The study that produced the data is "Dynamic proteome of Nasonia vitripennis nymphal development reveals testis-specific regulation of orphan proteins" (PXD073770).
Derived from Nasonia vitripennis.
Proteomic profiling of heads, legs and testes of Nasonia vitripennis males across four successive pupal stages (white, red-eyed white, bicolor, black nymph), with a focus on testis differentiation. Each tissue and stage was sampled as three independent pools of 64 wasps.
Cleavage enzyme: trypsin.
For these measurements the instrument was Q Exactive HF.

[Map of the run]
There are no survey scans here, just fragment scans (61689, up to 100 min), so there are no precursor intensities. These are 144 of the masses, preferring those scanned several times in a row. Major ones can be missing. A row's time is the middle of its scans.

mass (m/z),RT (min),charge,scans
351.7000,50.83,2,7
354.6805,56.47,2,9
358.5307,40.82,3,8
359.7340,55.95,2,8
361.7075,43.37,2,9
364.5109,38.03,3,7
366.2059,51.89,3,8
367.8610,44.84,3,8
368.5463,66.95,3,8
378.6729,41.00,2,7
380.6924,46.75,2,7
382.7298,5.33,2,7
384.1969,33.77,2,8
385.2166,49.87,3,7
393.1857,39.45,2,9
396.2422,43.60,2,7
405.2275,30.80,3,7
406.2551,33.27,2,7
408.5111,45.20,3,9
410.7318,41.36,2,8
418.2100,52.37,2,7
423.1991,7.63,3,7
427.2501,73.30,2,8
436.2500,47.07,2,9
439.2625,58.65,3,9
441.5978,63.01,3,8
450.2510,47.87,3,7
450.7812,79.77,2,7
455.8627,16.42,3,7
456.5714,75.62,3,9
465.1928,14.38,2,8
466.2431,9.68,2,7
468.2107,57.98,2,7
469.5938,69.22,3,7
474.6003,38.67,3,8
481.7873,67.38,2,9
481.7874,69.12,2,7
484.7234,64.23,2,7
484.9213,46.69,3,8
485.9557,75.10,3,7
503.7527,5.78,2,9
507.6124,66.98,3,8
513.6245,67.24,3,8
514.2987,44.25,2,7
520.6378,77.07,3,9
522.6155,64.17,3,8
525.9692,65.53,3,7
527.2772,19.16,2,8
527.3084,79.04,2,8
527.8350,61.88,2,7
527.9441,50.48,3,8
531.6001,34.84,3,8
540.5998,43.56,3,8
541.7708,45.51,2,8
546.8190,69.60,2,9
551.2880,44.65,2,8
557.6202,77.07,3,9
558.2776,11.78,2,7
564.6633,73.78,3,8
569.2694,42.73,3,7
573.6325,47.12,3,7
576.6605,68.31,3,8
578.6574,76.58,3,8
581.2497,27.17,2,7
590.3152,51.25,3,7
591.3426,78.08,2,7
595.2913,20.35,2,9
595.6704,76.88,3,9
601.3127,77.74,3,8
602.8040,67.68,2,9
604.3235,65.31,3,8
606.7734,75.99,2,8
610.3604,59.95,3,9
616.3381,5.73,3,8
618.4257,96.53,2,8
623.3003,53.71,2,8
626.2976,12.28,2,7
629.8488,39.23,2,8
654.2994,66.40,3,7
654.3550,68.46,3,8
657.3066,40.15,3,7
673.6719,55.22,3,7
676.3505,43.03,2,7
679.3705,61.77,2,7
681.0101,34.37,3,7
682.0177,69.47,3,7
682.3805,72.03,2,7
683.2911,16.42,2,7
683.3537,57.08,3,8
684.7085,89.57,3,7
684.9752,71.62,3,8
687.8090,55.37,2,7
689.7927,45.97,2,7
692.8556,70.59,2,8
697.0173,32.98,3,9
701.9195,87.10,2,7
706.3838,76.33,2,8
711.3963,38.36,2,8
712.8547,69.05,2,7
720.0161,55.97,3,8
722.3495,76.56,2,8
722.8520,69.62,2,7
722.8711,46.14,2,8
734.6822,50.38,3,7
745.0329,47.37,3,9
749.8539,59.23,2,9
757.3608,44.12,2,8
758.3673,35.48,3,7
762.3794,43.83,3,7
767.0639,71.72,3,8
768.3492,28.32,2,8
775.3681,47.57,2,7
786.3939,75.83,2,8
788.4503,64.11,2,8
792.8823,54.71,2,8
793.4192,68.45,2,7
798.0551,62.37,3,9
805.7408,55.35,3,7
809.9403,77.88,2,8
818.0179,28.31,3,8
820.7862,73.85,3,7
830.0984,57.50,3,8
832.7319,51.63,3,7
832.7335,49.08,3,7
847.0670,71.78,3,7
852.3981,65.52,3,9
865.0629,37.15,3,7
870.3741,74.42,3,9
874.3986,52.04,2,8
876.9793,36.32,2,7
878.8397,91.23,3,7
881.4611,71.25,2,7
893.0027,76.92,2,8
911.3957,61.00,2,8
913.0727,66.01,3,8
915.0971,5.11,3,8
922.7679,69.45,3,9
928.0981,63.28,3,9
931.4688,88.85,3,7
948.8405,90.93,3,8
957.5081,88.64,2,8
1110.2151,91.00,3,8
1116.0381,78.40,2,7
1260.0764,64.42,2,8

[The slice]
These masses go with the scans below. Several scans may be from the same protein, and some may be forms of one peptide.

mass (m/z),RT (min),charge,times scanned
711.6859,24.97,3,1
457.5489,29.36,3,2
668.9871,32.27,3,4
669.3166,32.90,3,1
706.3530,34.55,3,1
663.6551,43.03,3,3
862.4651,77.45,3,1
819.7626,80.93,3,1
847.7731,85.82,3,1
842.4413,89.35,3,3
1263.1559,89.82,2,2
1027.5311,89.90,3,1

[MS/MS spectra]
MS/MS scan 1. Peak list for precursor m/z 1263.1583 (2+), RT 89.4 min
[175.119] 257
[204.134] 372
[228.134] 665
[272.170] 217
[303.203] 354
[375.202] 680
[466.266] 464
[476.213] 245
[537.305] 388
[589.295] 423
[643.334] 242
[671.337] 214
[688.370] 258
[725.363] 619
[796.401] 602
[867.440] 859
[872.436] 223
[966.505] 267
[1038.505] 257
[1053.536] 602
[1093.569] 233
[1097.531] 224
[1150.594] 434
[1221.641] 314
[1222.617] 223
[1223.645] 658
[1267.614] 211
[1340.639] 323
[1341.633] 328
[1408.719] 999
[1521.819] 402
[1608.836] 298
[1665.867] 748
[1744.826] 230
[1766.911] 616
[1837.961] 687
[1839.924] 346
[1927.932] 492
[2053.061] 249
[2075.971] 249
Plausible peptides:
1. LNFVDVATGSLGQGLSVAAGMAYVGK	almost certain
From: transketolase (100115215, A0A7M7G1J0)
Identified fragments:
[175.119] 257 <?>
[204.134] 372 <y(2)>
[228.134] 665 <b(2)>
[272.170] 217 <?>
[303.203] 354 <y(3)>
[375.202] 680 <b(3)>
[466.266] 464 <y(4)>
[476.213] 245 <NFVD internal>
[537.305] 388 <y(5)>
[589.295] 423 <b(5)>
[643.334] 242 <?>
[671.337] 214 <b(6)-NH3>
[688.370] 258 <b(6)>
[725.363] 619 <y(7)>
[796.401] 602 <y(8)>
[867.440] 859 <y(9)>
[872.436] 223 <?>
[966.505] 267 <y(10)>
[1038.505] 257 <?>
[1053.536] 602 <y(11)>
[1093.569] 233 <?>
[1097.531] 224 <?>
[1150.594] 434 <?>
[1221.641] 314 <?>
[1222.617] 223 <?>
[1223.645] 658 <y(13)>
[1267.614] 211 <?>
[1340.639] 323 <?>
[1341.633] 328 <?>
[1408.719] 999 <y(15)>
[1521.819] 402 <y(16)>
[1608.836] 298 <y(17)>
[1665.867] 748 <y(18)>
[1744.826] 230 <?>
[1766.911] 616 <y(19)>
[1837.961] 687 <y(20)>
[1839.924] 346 <?>
[1927.932] 492 <?>
[2053.061] 249 <?>
[2075.971] 249 <?>

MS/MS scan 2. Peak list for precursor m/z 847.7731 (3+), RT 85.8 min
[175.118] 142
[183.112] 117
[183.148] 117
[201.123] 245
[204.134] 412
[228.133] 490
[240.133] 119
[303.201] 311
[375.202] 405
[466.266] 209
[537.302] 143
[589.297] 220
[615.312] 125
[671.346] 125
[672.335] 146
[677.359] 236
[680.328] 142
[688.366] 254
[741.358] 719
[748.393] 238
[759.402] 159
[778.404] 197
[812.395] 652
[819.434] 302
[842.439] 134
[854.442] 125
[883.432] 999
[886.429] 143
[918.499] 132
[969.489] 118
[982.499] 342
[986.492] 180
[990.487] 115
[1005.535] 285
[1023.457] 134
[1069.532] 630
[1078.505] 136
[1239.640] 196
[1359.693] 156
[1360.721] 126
Compared with scan 1, the neutral mass is about 16.00 Da heavier. Recurring here: scan 1's b(2), b(3), b(5), b(6), y(2), y(3), y(4) and y(5). Shifted by that mass: scan 1's y(7) to 741.36, y(8) to 812.40, y(9) to 883.43, y(10) to 982.50, y(11) to 1069.53.
Plausible peptides:
1. LNFVDVATGSLGQGLSVAAGM(ox)AYVGK	almost certain
From: transketolase (100115215, A0A7M7G1J0)
Identified fragments:
[175.118] 142 <?>
[183.112] 117 <SL-H2O internal>
[183.148] 117 <?>
[201.123] 245 <SL internal>
[204.134] 412 <y(2)>
[228.133] 490 <b(2)>
[240.133] 119 <?>
[303.201] 311 <y(3)>
[375.202] 405 <b(3)>
[466.266] 209 <y(4)>
[537.302] 143 <y(5)>
[589.297] 220 <b(5)>
[615.312] 125 <?>
[671.346] 125 <?>
[672.335] 146 <?>
[677.359] 236 <y(7)-CH4SO>
[680.328] 142 <?>
[688.366] 254 <b(6)>
[741.358] 719 <y(7)>
[748.393] 238 <y(8)-CH4SO>
[759.402] 159 <b(7)>
[778.404] 197 <?>
[812.395] 652 <y(8)>
[819.434] 302 <y(9)-CH4SO>
[842.439] 134 <b(8)-H2O>
[854.442] 125 <?>
[883.432] 999 <y(9)>
[886.429] 143 <?>
[918.499] 132 <y(10)-CH4SO>
[969.489] 118 <?>
[982.499] 342 <y(10)>
[986.492] 180 <b(10)-H2O>
[990.487] 115 <?>
[1005.535] 285 <y(11)-CH4SO>
[1023.457] 134 <?>
[1069.532] 630 <y(11)>
[1078.505] 136 <?>
[1239.640] 196 <y(13)>
[1359.693] 156 <b(14)>
[1360.721] 126 <y(15)-CH4SO>

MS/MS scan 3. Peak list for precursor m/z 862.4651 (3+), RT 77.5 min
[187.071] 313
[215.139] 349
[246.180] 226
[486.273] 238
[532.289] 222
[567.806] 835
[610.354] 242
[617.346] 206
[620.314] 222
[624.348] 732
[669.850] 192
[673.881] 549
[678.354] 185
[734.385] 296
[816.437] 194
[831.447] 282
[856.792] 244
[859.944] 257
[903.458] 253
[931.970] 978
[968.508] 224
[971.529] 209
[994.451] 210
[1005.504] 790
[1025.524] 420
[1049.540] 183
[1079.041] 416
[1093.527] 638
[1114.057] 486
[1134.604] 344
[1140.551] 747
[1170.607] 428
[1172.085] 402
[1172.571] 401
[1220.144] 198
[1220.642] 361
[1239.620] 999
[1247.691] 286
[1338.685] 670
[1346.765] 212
Plausible peptides:
1. KRLEAFGFNALVVDGHDVEELVK	almost certain
From: transketolase (100115215, A0A7M7G1J0)
Identified fragments:
[187.071] 313 <?>
[215.139] 349 <?>
[246.180] 226 <y(2)>
[486.273] 238 <?>
[532.289] 222 <b(9)^2>
[567.806] 835 <b(10)^2>
[610.354] 242 <?>
[617.346] 206 <y(5)>
[620.314] 222 <y(11)^2>
[624.348] 732 <b(11)^2>
[669.850] 192 <y(12)^2>
[673.881] 549 <b(12)^2>
[678.354] 185 <?>
[734.385] 296 <?>
[816.437] 194 <?>
[831.447] 282 <y(7)>
[856.792] 244 <p-NH3^3>
[859.944] 257 <?>
[903.458] 253 <?>
[931.970] 978 <?>
[968.508] 224 <y(8)>
[971.529] 209 <?>
[994.451] 210 <?>
[1005.504] 790 <?>
[1025.524] 420 <y(9)>
[1049.540] 183 <b(19)^2>
[1079.041] 416 <?>
[1093.527] 638 <?>
[1114.057] 486 <b(20)^2>
[1134.604] 344 <b(10)>
[1140.551] 747 <y(10)>
[1170.607] 428 <b(21)^2>
[1172.085] 402 <?>
[1172.571] 401 <?>
[1220.144] 198 <b(22)^2>
[1220.642] 361 <y(22)-NH3^2>
[1239.620] 999 <y(11)>
[1247.691] 286 <b(11)>
[1338.685] 670 <y(12)>
[1346.765] 212 <b(12)>

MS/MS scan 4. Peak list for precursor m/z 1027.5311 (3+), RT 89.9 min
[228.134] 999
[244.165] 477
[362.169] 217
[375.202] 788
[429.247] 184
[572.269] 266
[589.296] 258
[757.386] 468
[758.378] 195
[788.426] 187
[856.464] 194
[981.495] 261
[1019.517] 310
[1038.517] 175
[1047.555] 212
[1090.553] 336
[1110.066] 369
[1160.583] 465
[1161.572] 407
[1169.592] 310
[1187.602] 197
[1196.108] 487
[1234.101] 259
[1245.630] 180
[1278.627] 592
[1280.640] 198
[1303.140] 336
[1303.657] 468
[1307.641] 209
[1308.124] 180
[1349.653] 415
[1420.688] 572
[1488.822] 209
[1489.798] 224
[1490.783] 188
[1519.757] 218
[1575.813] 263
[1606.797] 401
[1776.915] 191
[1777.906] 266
Plausible peptides:
1. LNFVDVATGSLGQGLSVAAGMAYVGKYFDK via the M+2 peak	almost certain
From: transketolase (100115215, A0A7M7G1J0)
Identified fragments:
[228.134] 999 <b(2)>
[244.165] 477 <?>
[362.169] 217 <FVD internal>
[375.202] 788 <b(3)>
[429.247] 184 <?>
[572.269] 266 <y(4)>
[589.296] 258 <b(5)>
[757.386] 468 <y(6)>
[758.378] 195 <?>
[788.426] 187 <?>
[856.464] 194 <?>
[981.495] 261 <y(19)^2>
[1019.517] 310 <y(8)>
[1038.517] 175 <?>
[1047.555] 212 <?>
[1090.553] 336 <y(9)>
[1110.066] 369 <y(22)^2>
[1160.583] 465 <y(23)^2>
[1161.572] 407 <?>
[1169.592] 310 <?>
[1187.602] 197 <?>
[1196.108] 487 <y(24)^2>
[1234.101] 259 <?>
[1245.630] 180 <y(25)^2>
[1278.627] 592 <y(11)>
[1280.640] 198 <?>
[1303.140] 336 <y(26)^2>
[1303.657] 468 <?>
[1307.641] 209 <?>
[1308.124] 180 <?>
[1349.653] 415 <y(12)>
[1420.688] 572 <y(13)>
[1488.822] 209 <?>
[1489.798] 224 <?>
[1490.783] 188 <?>
[1519.757] 218 <y(14)>
[1575.813] 263 <?>
[1606.797] 401 <y(15)>
[1776.915] 191 <?>
[1777.906] 266 <?>

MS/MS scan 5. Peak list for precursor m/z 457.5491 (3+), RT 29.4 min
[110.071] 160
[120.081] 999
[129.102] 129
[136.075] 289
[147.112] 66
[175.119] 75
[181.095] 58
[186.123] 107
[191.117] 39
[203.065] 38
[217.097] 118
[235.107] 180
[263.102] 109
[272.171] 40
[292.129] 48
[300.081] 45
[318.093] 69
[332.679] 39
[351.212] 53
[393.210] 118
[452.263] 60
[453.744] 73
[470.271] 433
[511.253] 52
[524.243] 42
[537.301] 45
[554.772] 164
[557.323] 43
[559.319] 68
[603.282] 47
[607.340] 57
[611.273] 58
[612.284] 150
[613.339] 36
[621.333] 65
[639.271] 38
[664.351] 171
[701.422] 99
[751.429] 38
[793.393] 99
Plausible peptides:
1. FDSDLEGHPTPR	almost certain
From: transketolase (100115215, A0A7M7G1J0)
Identified fragments:
[110.071] 160 <Imm-H>
[120.081] 999 <Imm-F>
[129.102] 129 <?>
[136.075] 289 <?>
[147.112] 66 <?>
[175.119] 75 <y(1)>
[181.095] 58 <?>
[186.123] 107 <?>
[191.117] 39 <?>
[203.065] 38 <DS internal>
[217.097] 118 <?>
[235.107] 180 <a(2)>
[263.102] 109 <b(2)>
[272.171] 40 <y(2)>
[292.129] 48 <?>
[300.081] 45 <DSD-H2O internal>
[318.093] 69 <DSD internal>
[332.679] 39 <y(6)^2>
[351.212] 53 <?>
[393.210] 118 <?>
[452.263] 60 <y(4)-H2O>
[453.744] 73 <y(8)^2>
[470.271] 433 <y(4)>
[511.253] 52 <y(9)^2>
[524.243] 42 <?>
[537.301] 45 <?>
[554.772] 164 <y(10)^2>
[557.323] 43 <?>
[559.319] 68 <?>
[603.282] 47 <y(11)-H2O^2>
[607.340] 57 <?>
[611.273] 58 <?>
[612.284] 150 <y(11)^2>
[613.339] 36 <?>
[621.333] 65 <?>
[639.271] 38 <?>
[664.351] 171 <y(6)>
[701.422] 99 <?>
[751.429] 38 <?>
[793.393] 99 <y(7)>

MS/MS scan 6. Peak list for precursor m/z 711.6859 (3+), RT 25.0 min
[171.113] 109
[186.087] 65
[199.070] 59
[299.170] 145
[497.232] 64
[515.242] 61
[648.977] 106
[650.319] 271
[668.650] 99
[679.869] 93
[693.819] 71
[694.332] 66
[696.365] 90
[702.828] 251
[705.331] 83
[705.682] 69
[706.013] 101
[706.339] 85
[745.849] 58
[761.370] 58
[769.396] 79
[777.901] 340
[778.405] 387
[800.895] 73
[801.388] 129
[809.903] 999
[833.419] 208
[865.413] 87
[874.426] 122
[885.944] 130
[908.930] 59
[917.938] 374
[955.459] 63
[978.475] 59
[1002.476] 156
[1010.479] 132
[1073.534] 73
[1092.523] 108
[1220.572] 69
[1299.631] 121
Plausible peptides:
1. LGQSEPTSLQHNM(ox)EVYRK	almost certain
From: transketolase (100115215, A0A7M7G1J0)
Identified fragments:
[171.113] 109 <b(2)>
[186.087] 65 <GQ internal>
[199.070] 59 <?>
[299.170] 145 <b(3)>
[497.232] 64 <b(5)-H2O>
[515.242] 61 <b(5)>
[648.977] 106 <?>
[650.319] 271 <?>
[668.650] 99 <?>
[679.869] 93 <?>
[693.819] 71 <?>
[694.332] 66 <?>
[696.365] 90 <?>
[702.828] 251 <?>
[705.331] 83 <?>
[705.682] 69 <p-H2O^3>
[706.013] 101 <p-NH3^3>
[706.339] 85 <?>
[745.849] 58 <?>
[761.370] 58 <y(12)^2>
[769.396] 79 <?>
[777.901] 340 <y(13)-CH4SO^2>
[778.405] 387 <y(13)-CH4SO^2 M+1>
[800.895] 73 <y(13)-H2O^2>
[801.388] 129 <y(13)-NH3^2>
[809.903] 999 <y(13)^2>
[833.419] 208 <?>
[865.413] 87 <y(14)-H2O^2>
[874.426] 122 <y(14)^2>
[885.944] 130 <y(15)-CH4SO^2>
[908.930] 59 <y(15)-H2O^2>
[917.938] 374 <y(15)^2>
[955.459] 63 <y(7)>
[978.475] 59 <y(17)-CH4SO^2>
[1002.476] 156 <?>
[1010.479] 132 <y(17)^2>
[1073.534] 73 <?>
[1092.523] 108 <y(8)>
[1220.572] 69 <y(9)>
[1299.631] 121 <?>
Another precursor seems to contribute: KPQDNLHPEGDFERPQPK/3 at m/z 711.35, with b(6) 696.37, b(7) 833.42, y(9) 1073.53, y(11) 1299.63

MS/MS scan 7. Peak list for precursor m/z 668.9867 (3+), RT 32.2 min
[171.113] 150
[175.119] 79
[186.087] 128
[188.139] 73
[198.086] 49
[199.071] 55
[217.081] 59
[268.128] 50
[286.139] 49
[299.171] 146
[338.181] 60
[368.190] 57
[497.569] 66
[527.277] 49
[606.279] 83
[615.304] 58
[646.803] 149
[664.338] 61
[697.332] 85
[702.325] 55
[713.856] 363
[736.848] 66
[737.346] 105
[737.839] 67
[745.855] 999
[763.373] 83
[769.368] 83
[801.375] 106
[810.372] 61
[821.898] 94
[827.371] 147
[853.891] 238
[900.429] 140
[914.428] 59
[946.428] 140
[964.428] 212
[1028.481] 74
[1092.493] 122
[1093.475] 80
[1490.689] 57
Relative to scan 6, this peptide measures about 128.10 Da lighter. Recurring here: that scan's b(2) and b(3). Shifted by that mass, divided by the ion's charge: scan 6's y(7) to 827.37 (y(6) here), y(8) to 964.43 (y(7) here), y(9) to 1092.49 (y(8) here), y(12)^2 to 697.33 (y(11)^2 here), y(13)^2 to 745.86 (y(12)^2 here).
Plausible peptides:
1. LGQSEPTSLQHNM(ox)EVYR	almost certain
From: transketolase (100115215, A0A7M7G1J0)
Identified fragments:
[171.113] 150 <b(2)>
[175.119] 79 <y(1)>
[186.087] 128 <GQ internal>
[188.139] 73 <?>
[198.086] 49 <?>
[199.071] 55 <SE-H2O internal>
[217.081] 59 <SE internal>
[268.128] 50 <PTS-H2O internal>
[286.139] 49 <PTS internal>
[299.171] 146 <b(3)>
[338.181] 60 <y(2)>
[368.190] 57 <b(4)-H2O>
[497.569] 66 <?>
[527.277] 49 <PTSLQ internal>
[606.279] 83 <?>
[615.304] 58 <?>
[646.803] 149 <b(12)^2>
[664.338] 61 <PTSLQH internal>
[697.332] 85 <y(11)^2>
[702.325] 55 <?>
[713.856] 363 <y(12)-CH4SO^2>
[736.848] 66 <y(12)-H2O^2>
[737.346] 105 <y(12)-NH3^2>
[737.839] 67 <?>
[745.855] 999 <y(12)^2>
[763.373] 83 <y(6)-CH4SO>
[769.368] 83 <?>
[801.375] 106 <y(13)-H2O^2>
[810.372] 61 <y(13)^2>
[821.898] 94 <y(14)-CH4SO^2>
[827.371] 147 <y(6)>
[853.891] 238 <y(14)^2>
[900.429] 140 <y(7)-CH4SO>
[914.428] 59 <y(16)-CH4SO^2>
[946.428] 140 <y(16)^2>
[964.428] 212 <y(7)>
[1028.481] 74 <?>
[1092.493] 122 <y(8)>
[1093.475] 80 <?>
[1490.689] 57 <y(12)>

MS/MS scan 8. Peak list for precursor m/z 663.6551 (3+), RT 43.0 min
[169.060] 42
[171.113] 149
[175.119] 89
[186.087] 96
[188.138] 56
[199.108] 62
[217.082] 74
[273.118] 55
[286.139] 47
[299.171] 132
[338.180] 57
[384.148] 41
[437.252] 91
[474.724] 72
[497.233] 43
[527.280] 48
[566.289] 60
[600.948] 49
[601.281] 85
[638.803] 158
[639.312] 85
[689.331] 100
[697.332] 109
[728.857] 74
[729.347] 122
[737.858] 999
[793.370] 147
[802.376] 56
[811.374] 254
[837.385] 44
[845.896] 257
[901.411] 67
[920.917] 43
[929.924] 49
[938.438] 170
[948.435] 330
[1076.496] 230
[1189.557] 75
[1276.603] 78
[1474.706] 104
Relative to scan 7, the neutral mass is about 15.99 Da lighter. Recurring here: that scan's b(2), b(3), y(1) and y(2). Moved by the same mass, divided by the ion's charge: that scan's y(6) to 811.37, y(7) to 948.44, y(8) to 1076.50, y(11)^2 to 689.33, y(12) to 1474.71.
Plausible peptides:
1. LGQSEPTSLQHNMEVYR	almost certain
From: transketolase (100115215, A0A7M7G1J0)
Identified fragments:
[169.060] 42 <?>
[171.113] 149 <b(2)>
[175.119] 89 <y(1)>
[186.087] 96 <GQ internal>
[188.138] 56 <?>
[199.108] 62 <PT internal>
[217.082] 74 <SE internal>
[273.118] 55 <GQS internal>
[286.139] 47 <PTS internal>
[299.171] 132 <b(3)>
[338.180] 57 <y(2)>
[384.148] 41 <?>
[437.252] 91 <y(3)>
[474.724] 72 <y(7)^2>
[497.233] 43 <b(5)-H2O>
[527.280] 48 <PTSLQ internal>
[566.289] 60 <y(4)>
[600.948] 49 <?>
[601.281] 85 <?>
[638.803] 158 <y(10)^2>
[639.312] 85 <?>
[689.331] 100 <y(11)^2>
[697.332] 109 <y(5)>
[728.857] 74 <y(12)-H2O^2>
[729.347] 122 <y(12)-NH3^2>
[737.858] 999 <y(12)^2>
[793.370] 147 <y(6)-H2O>
[802.376] 56 <y(13)^2>
[811.374] 254 <y(6)>
[837.385] 44 <y(14)-NH3^2>
[845.896] 257 <y(14)^2>
[901.411] 67 <y(15)-NH3^2>
[920.917] 43 <?>
[929.924] 49 <y(16)-NH3^2>
[938.438] 170 <y(16)^2>
[948.435] 330 <y(7)>
[1076.496] 230 <y(8)>
[1189.557] 75 <y(9)>
[1276.603] 78 <y(10)>
[1474.706] 104 <y(12)>

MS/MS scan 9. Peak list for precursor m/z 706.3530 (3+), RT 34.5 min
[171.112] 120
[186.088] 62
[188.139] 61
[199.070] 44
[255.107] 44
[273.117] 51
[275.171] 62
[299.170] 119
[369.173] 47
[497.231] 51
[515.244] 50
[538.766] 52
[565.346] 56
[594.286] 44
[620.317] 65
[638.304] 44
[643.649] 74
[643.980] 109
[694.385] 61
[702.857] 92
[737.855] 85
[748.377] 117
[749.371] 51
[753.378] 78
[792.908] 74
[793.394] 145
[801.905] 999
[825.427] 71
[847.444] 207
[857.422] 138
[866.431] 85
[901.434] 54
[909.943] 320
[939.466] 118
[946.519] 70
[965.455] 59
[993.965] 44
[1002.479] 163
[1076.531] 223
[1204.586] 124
Against scan 6, this peptide measures about 16.00 Da lighter. The peaks in common include that scan's b(2), b(3) and b(5). Moved by the same mass, divided by the ion's charge: that scan's y(7) to 939.47, y(8) to 1076.53, y(9) to 1204.59, y(12)^2 to 753.38, y(13)^2 to 801.91.
Plausible peptides:
1. LGQSEPTSLQHNMEVYRK	almost certain
From: transketolase (100115215, A0A7M7G1J0)
Identified fragments:
[171.112] 120 <b(2)>
[186.088] 62 <GQ internal>
[188.139] 61 <?>
[199.070] 44 <?>
[255.107] 44 <GQS-H2O internal>
[273.117] 51 <GQS internal>
[275.171] 62 <?>
[299.170] 119 <b(3)>
[369.173] 47 <b(4)-NH3>
[497.231] 51 <b(5)-H2O>
[515.244] 50 <b(5)>
[538.766] 52 <y(8)^2>
[565.346] 56 <y(4)>
[594.286] 44 <b(6)-H2O>
[620.317] 65 <?>
[638.304] 44 <b(12)-NH3^2>
[643.649] 74 <?>
[643.980] 109 <?>
[694.385] 61 <y(5)>
[702.857] 92 <y(11)^2>
[737.855] 85 <?>
[748.377] 117 <?>
[749.371] 51 <?>
[753.378] 78 <y(12)^2>
[792.908] 74 <?>
[793.394] 145 <y(13)-NH3^2>
[801.905] 999 <y(13)^2>
[825.427] 71 <y(6)>
[847.444] 207 <?>
[857.422] 138 <y(14)-H2O^2>
[866.431] 85 <y(14)^2>
[901.434] 54 <y(15)-NH3^2>
[909.943] 320 <y(15)^2>
[939.466] 118 <y(7)>
[946.519] 70 <?>
[965.455] 59 <y(16)-NH3^2>
[993.965] 44 <y(17)-NH3^2>
[1002.479] 163 <y(17)^2>
[1076.531] 223 <y(8)>
[1204.586] 124 <y(9)>

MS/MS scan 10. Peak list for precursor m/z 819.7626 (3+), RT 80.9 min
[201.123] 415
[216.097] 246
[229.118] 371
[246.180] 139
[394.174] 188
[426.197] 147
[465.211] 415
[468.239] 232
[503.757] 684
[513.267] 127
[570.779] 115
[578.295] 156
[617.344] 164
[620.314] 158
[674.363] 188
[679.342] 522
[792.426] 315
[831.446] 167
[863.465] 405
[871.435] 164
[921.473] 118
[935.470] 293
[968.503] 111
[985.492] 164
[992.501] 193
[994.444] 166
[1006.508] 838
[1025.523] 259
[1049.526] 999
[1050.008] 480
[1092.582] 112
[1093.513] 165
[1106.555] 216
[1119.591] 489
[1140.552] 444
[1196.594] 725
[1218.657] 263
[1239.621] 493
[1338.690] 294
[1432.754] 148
Compared with scan 3, the neutral mass is about 128.11 Da lighter. Recurring here: scan 3's y(2), y(7), y(8), y(9), y(10), y(11), y(11)^2 and y(12). Shifted by that mass, divided by the ion's charge: that scan's b(9)^2 to 468.24 (b(8)^2 here), b(10) to 1006.51 (b(9) here), b(10)^2 to 503.76 (b(9)^2 here), b(11) to 1119.59 (b(10) here), b(12) to 1218.66 (b(11) here).
Plausible peptides:
1. RLEAFGFNALVVDGHDVEELVK	almost certain
From: transketolase (100115215, A0A7M7G1J0)
Identified fragments:
[201.123] 415 <VE-CO internal>
[216.097] 246 <?>
[229.118] 371 <VE internal>
[246.180] 139 <y(2)>
[394.174] 188 <?>
[426.197] 147 <?>
[465.211] 415 <?>
[468.239] 232 <b(8)^2>
[503.757] 684 <b(9)^2>
[513.267] 127 <y(9)^2>
[570.779] 115 <y(10)^2>
[578.295] 156 <?>
[617.344] 164 <b(5)>
[620.314] 158 <y(11)^2>
[674.363] 188 <b(6)>
[679.342] 522 <?>
[792.426] 315 <?>
[831.446] 167 <y(7)>
[863.465] 405 <?>
[871.435] 164 <b(16)^2>
[921.473] 118 <?>
[935.470] 293 <b(8)>
[968.503] 111 <y(8)>
[985.492] 164 <b(18)^2>
[992.501] 193 <?>
[994.444] 166 <?>
[1006.508] 838 <b(9)>
[1025.523] 259 <y(9)>
[1049.526] 999 <?>
[1050.008] 480 <b(19)^2>
[1092.582] 112 <?>
[1093.513] 165 <?>
[1106.555] 216 <b(20)^2>
[1119.591] 489 <b(10)>
[1140.552] 444 <y(10)>
[1196.594] 725 <?>
[1218.657] 263 <b(11)>
[1239.621] 493 <y(11)>
[1338.690] 294 <y(12)>
[1432.754] 148 <b(13)>

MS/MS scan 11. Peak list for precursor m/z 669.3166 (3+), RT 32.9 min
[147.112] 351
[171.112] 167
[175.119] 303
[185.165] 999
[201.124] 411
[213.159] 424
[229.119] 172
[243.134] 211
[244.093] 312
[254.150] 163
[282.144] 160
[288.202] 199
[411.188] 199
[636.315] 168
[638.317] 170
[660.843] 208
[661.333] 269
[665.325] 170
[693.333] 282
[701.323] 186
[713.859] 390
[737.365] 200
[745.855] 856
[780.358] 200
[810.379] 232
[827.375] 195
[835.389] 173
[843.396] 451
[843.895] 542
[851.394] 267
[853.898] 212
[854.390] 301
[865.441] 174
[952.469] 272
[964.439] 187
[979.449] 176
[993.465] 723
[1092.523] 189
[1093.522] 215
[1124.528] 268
Plausible peptides:
1. LGQSEPTSLQHNM(ox)EVYR via the M+1 peak	about even
2. LGQ(deam)SEPTSLQHNM(ox)EVYR	less likely
From: transketolase (100115215, A0A7M7G1J0)
Identified fragments under the best match:
[147.112] 351 <?>
[171.112] 167 <b(2)>
[175.119] 303 <y(1)>
[185.165] 999 <?>
[201.124] 411 <?>
[213.159] 424 <?>
[229.119] 172 <?>
[243.134] 211 <?>
[244.093] 312 <?>
[254.150] 163 <?>
[282.144] 160 <b(3)-NH3>
[288.202] 199 <?>
[411.188] 199 <?>
[636.315] 168 <?>
[638.317] 170 <?>
[660.843] 208 <?>
[661.333] 269 <?>
[665.325] 170 <?>
[693.333] 282 <?>
[701.323] 186 <?>
[713.859] 390 <y(12)-CH4SO^2>
[737.365] 200 <?>
[745.855] 856 <y(12)^2>
[780.358] 200 <?>
[810.379] 232 <y(13)^2>
[827.375] 195 <y(6)>
[835.389] 173 <?>
[843.396] 451 <?>
[843.895] 542 <?>
[851.394] 267 <?>
[853.898] 212 <y(14)^2>
[854.390] 301 <?>
[865.441] 174 <?>
[952.469] 272 <?>
[964.439] 187 <y(7)>
[979.449] 176 <?>
[993.465] 723 <?>
[1092.523] 189 <?>
[1093.522] 215 <?>
[1124.528] 268 <?>

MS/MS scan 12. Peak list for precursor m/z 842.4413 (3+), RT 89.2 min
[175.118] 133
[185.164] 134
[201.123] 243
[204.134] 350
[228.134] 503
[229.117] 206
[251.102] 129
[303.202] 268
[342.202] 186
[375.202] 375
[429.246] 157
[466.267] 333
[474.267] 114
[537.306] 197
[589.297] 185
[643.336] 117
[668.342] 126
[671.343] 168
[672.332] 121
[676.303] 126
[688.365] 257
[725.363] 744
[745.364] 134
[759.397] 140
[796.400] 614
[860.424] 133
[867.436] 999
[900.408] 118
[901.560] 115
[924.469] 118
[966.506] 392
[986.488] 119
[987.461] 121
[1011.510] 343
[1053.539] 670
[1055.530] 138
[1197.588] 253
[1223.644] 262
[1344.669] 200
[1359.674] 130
Same neutral mass as scan 1, at another charge and at about the same time. Shared peaks include that scan's y(4), y(5), y(7), y(8), y(9), y(10), y(11) and y(13).
Plausible peptides:
1. LNFVDVATGSLGQGLSVAAGMAYVGK	almost certain
From: transketolase (100115215, A0A7M7G1J0)
Identified fragments:
[175.118] 133 <?>
[185.164] 134 <?>
[201.123] 243 <SL internal>
[204.134] 350 <y(2)>
[228.134] 503 <b(2)>
[229.117] 206 <?>
[251.102] 129 <?>
[303.202] 268 <y(3)>
[342.202] 186 <?>
[375.202] 375 <b(3)>
[429.246] 157 <?>
[466.267] 333 <y(4)>
[474.267] 114 <b(4)>
[537.306] 197 <y(5)>
[589.297] 185 <b(5)>
[643.336] 117 <?>
[668.342] 126 <y(6)>
[671.343] 168 <b(6)-NH3>
[672.332] 121 <?>
[676.303] 126 <?>
[688.365] 257 <b(6)>
[725.363] 744 <y(7)>
[745.364] 134 <?>
[759.397] 140 <b(7)>
[796.400] 614 <y(8)>
[860.424] 133 <?>
[867.436] 999 <y(9)>
[900.408] 118 <?>
[901.560] 115 <?>
[924.469] 118 <?>
[966.506] 392 <y(10)>
[986.488] 119 <b(10)-H2O>
[987.461] 121 <?>
[1011.510] 343 <?>
[1053.539] 670 <y(11)>
[1055.530] 138 <?>
[1197.588] 253 <?>
[1223.644] 262 <y(13)>
[1344.669] 200 <?>
[1359.674] 130 <?>

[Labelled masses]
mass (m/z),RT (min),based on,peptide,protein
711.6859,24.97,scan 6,LGQSEPTSLQHNM(ox)EVYRK,transketolase (A0A7M7G1J0)
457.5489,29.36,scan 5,FDSDLEGHPTPR,transketolase (A0A7M7G1J0)
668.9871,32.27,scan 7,LGQSEPTSLQHNM(ox)EVYR,transketolase (A0A7M7G1J0)
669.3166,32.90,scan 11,LGQSEPTSLQHNM(ox)EVYR via the M+1 peak (uncertain),transketolase (A0A7M7G1J0)
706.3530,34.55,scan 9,LGQSEPTSLQHNMEVYRK,transketolase (A0A7M7G1J0)
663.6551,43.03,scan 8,LGQSEPTSLQHNMEVYR,transketolase (A0A7M7G1J0)
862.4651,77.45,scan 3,KRLEAFGFNALVVDGHDVEELVK,transketolase (A0A7M7G1J0)
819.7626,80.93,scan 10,RLEAFGFNALVVDGHDVEELVK,transketolase (A0A7M7G1J0)
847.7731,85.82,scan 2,LNFVDVATGSLGQGLSVAAGM(ox)AYVGK,transketolase (A0A7M7G1J0)
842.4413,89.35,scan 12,LNFVDVATGSLGQGLSVAAGMAYVGK,transketolase (A0A7M7G1J0)
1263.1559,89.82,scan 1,LNFVDVATGSLGQGLSVAAGMAYVGK,transketolase (A0A7M7G1J0)
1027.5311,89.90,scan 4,LNFVDVATGSLGQGLSVAAGMAYVGKYFDK via the M+2 peak,transketolase (A0A7M7G1J0)

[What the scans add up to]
- Scans 1, 2, 3, 4, 5, 6, 7, 8, 9, 10, 11 and 12: 7 peptides of transketolase (100115215, A0A7M7G1J0). These scans cover residues 103-144 and 187-226 of its 627 residues.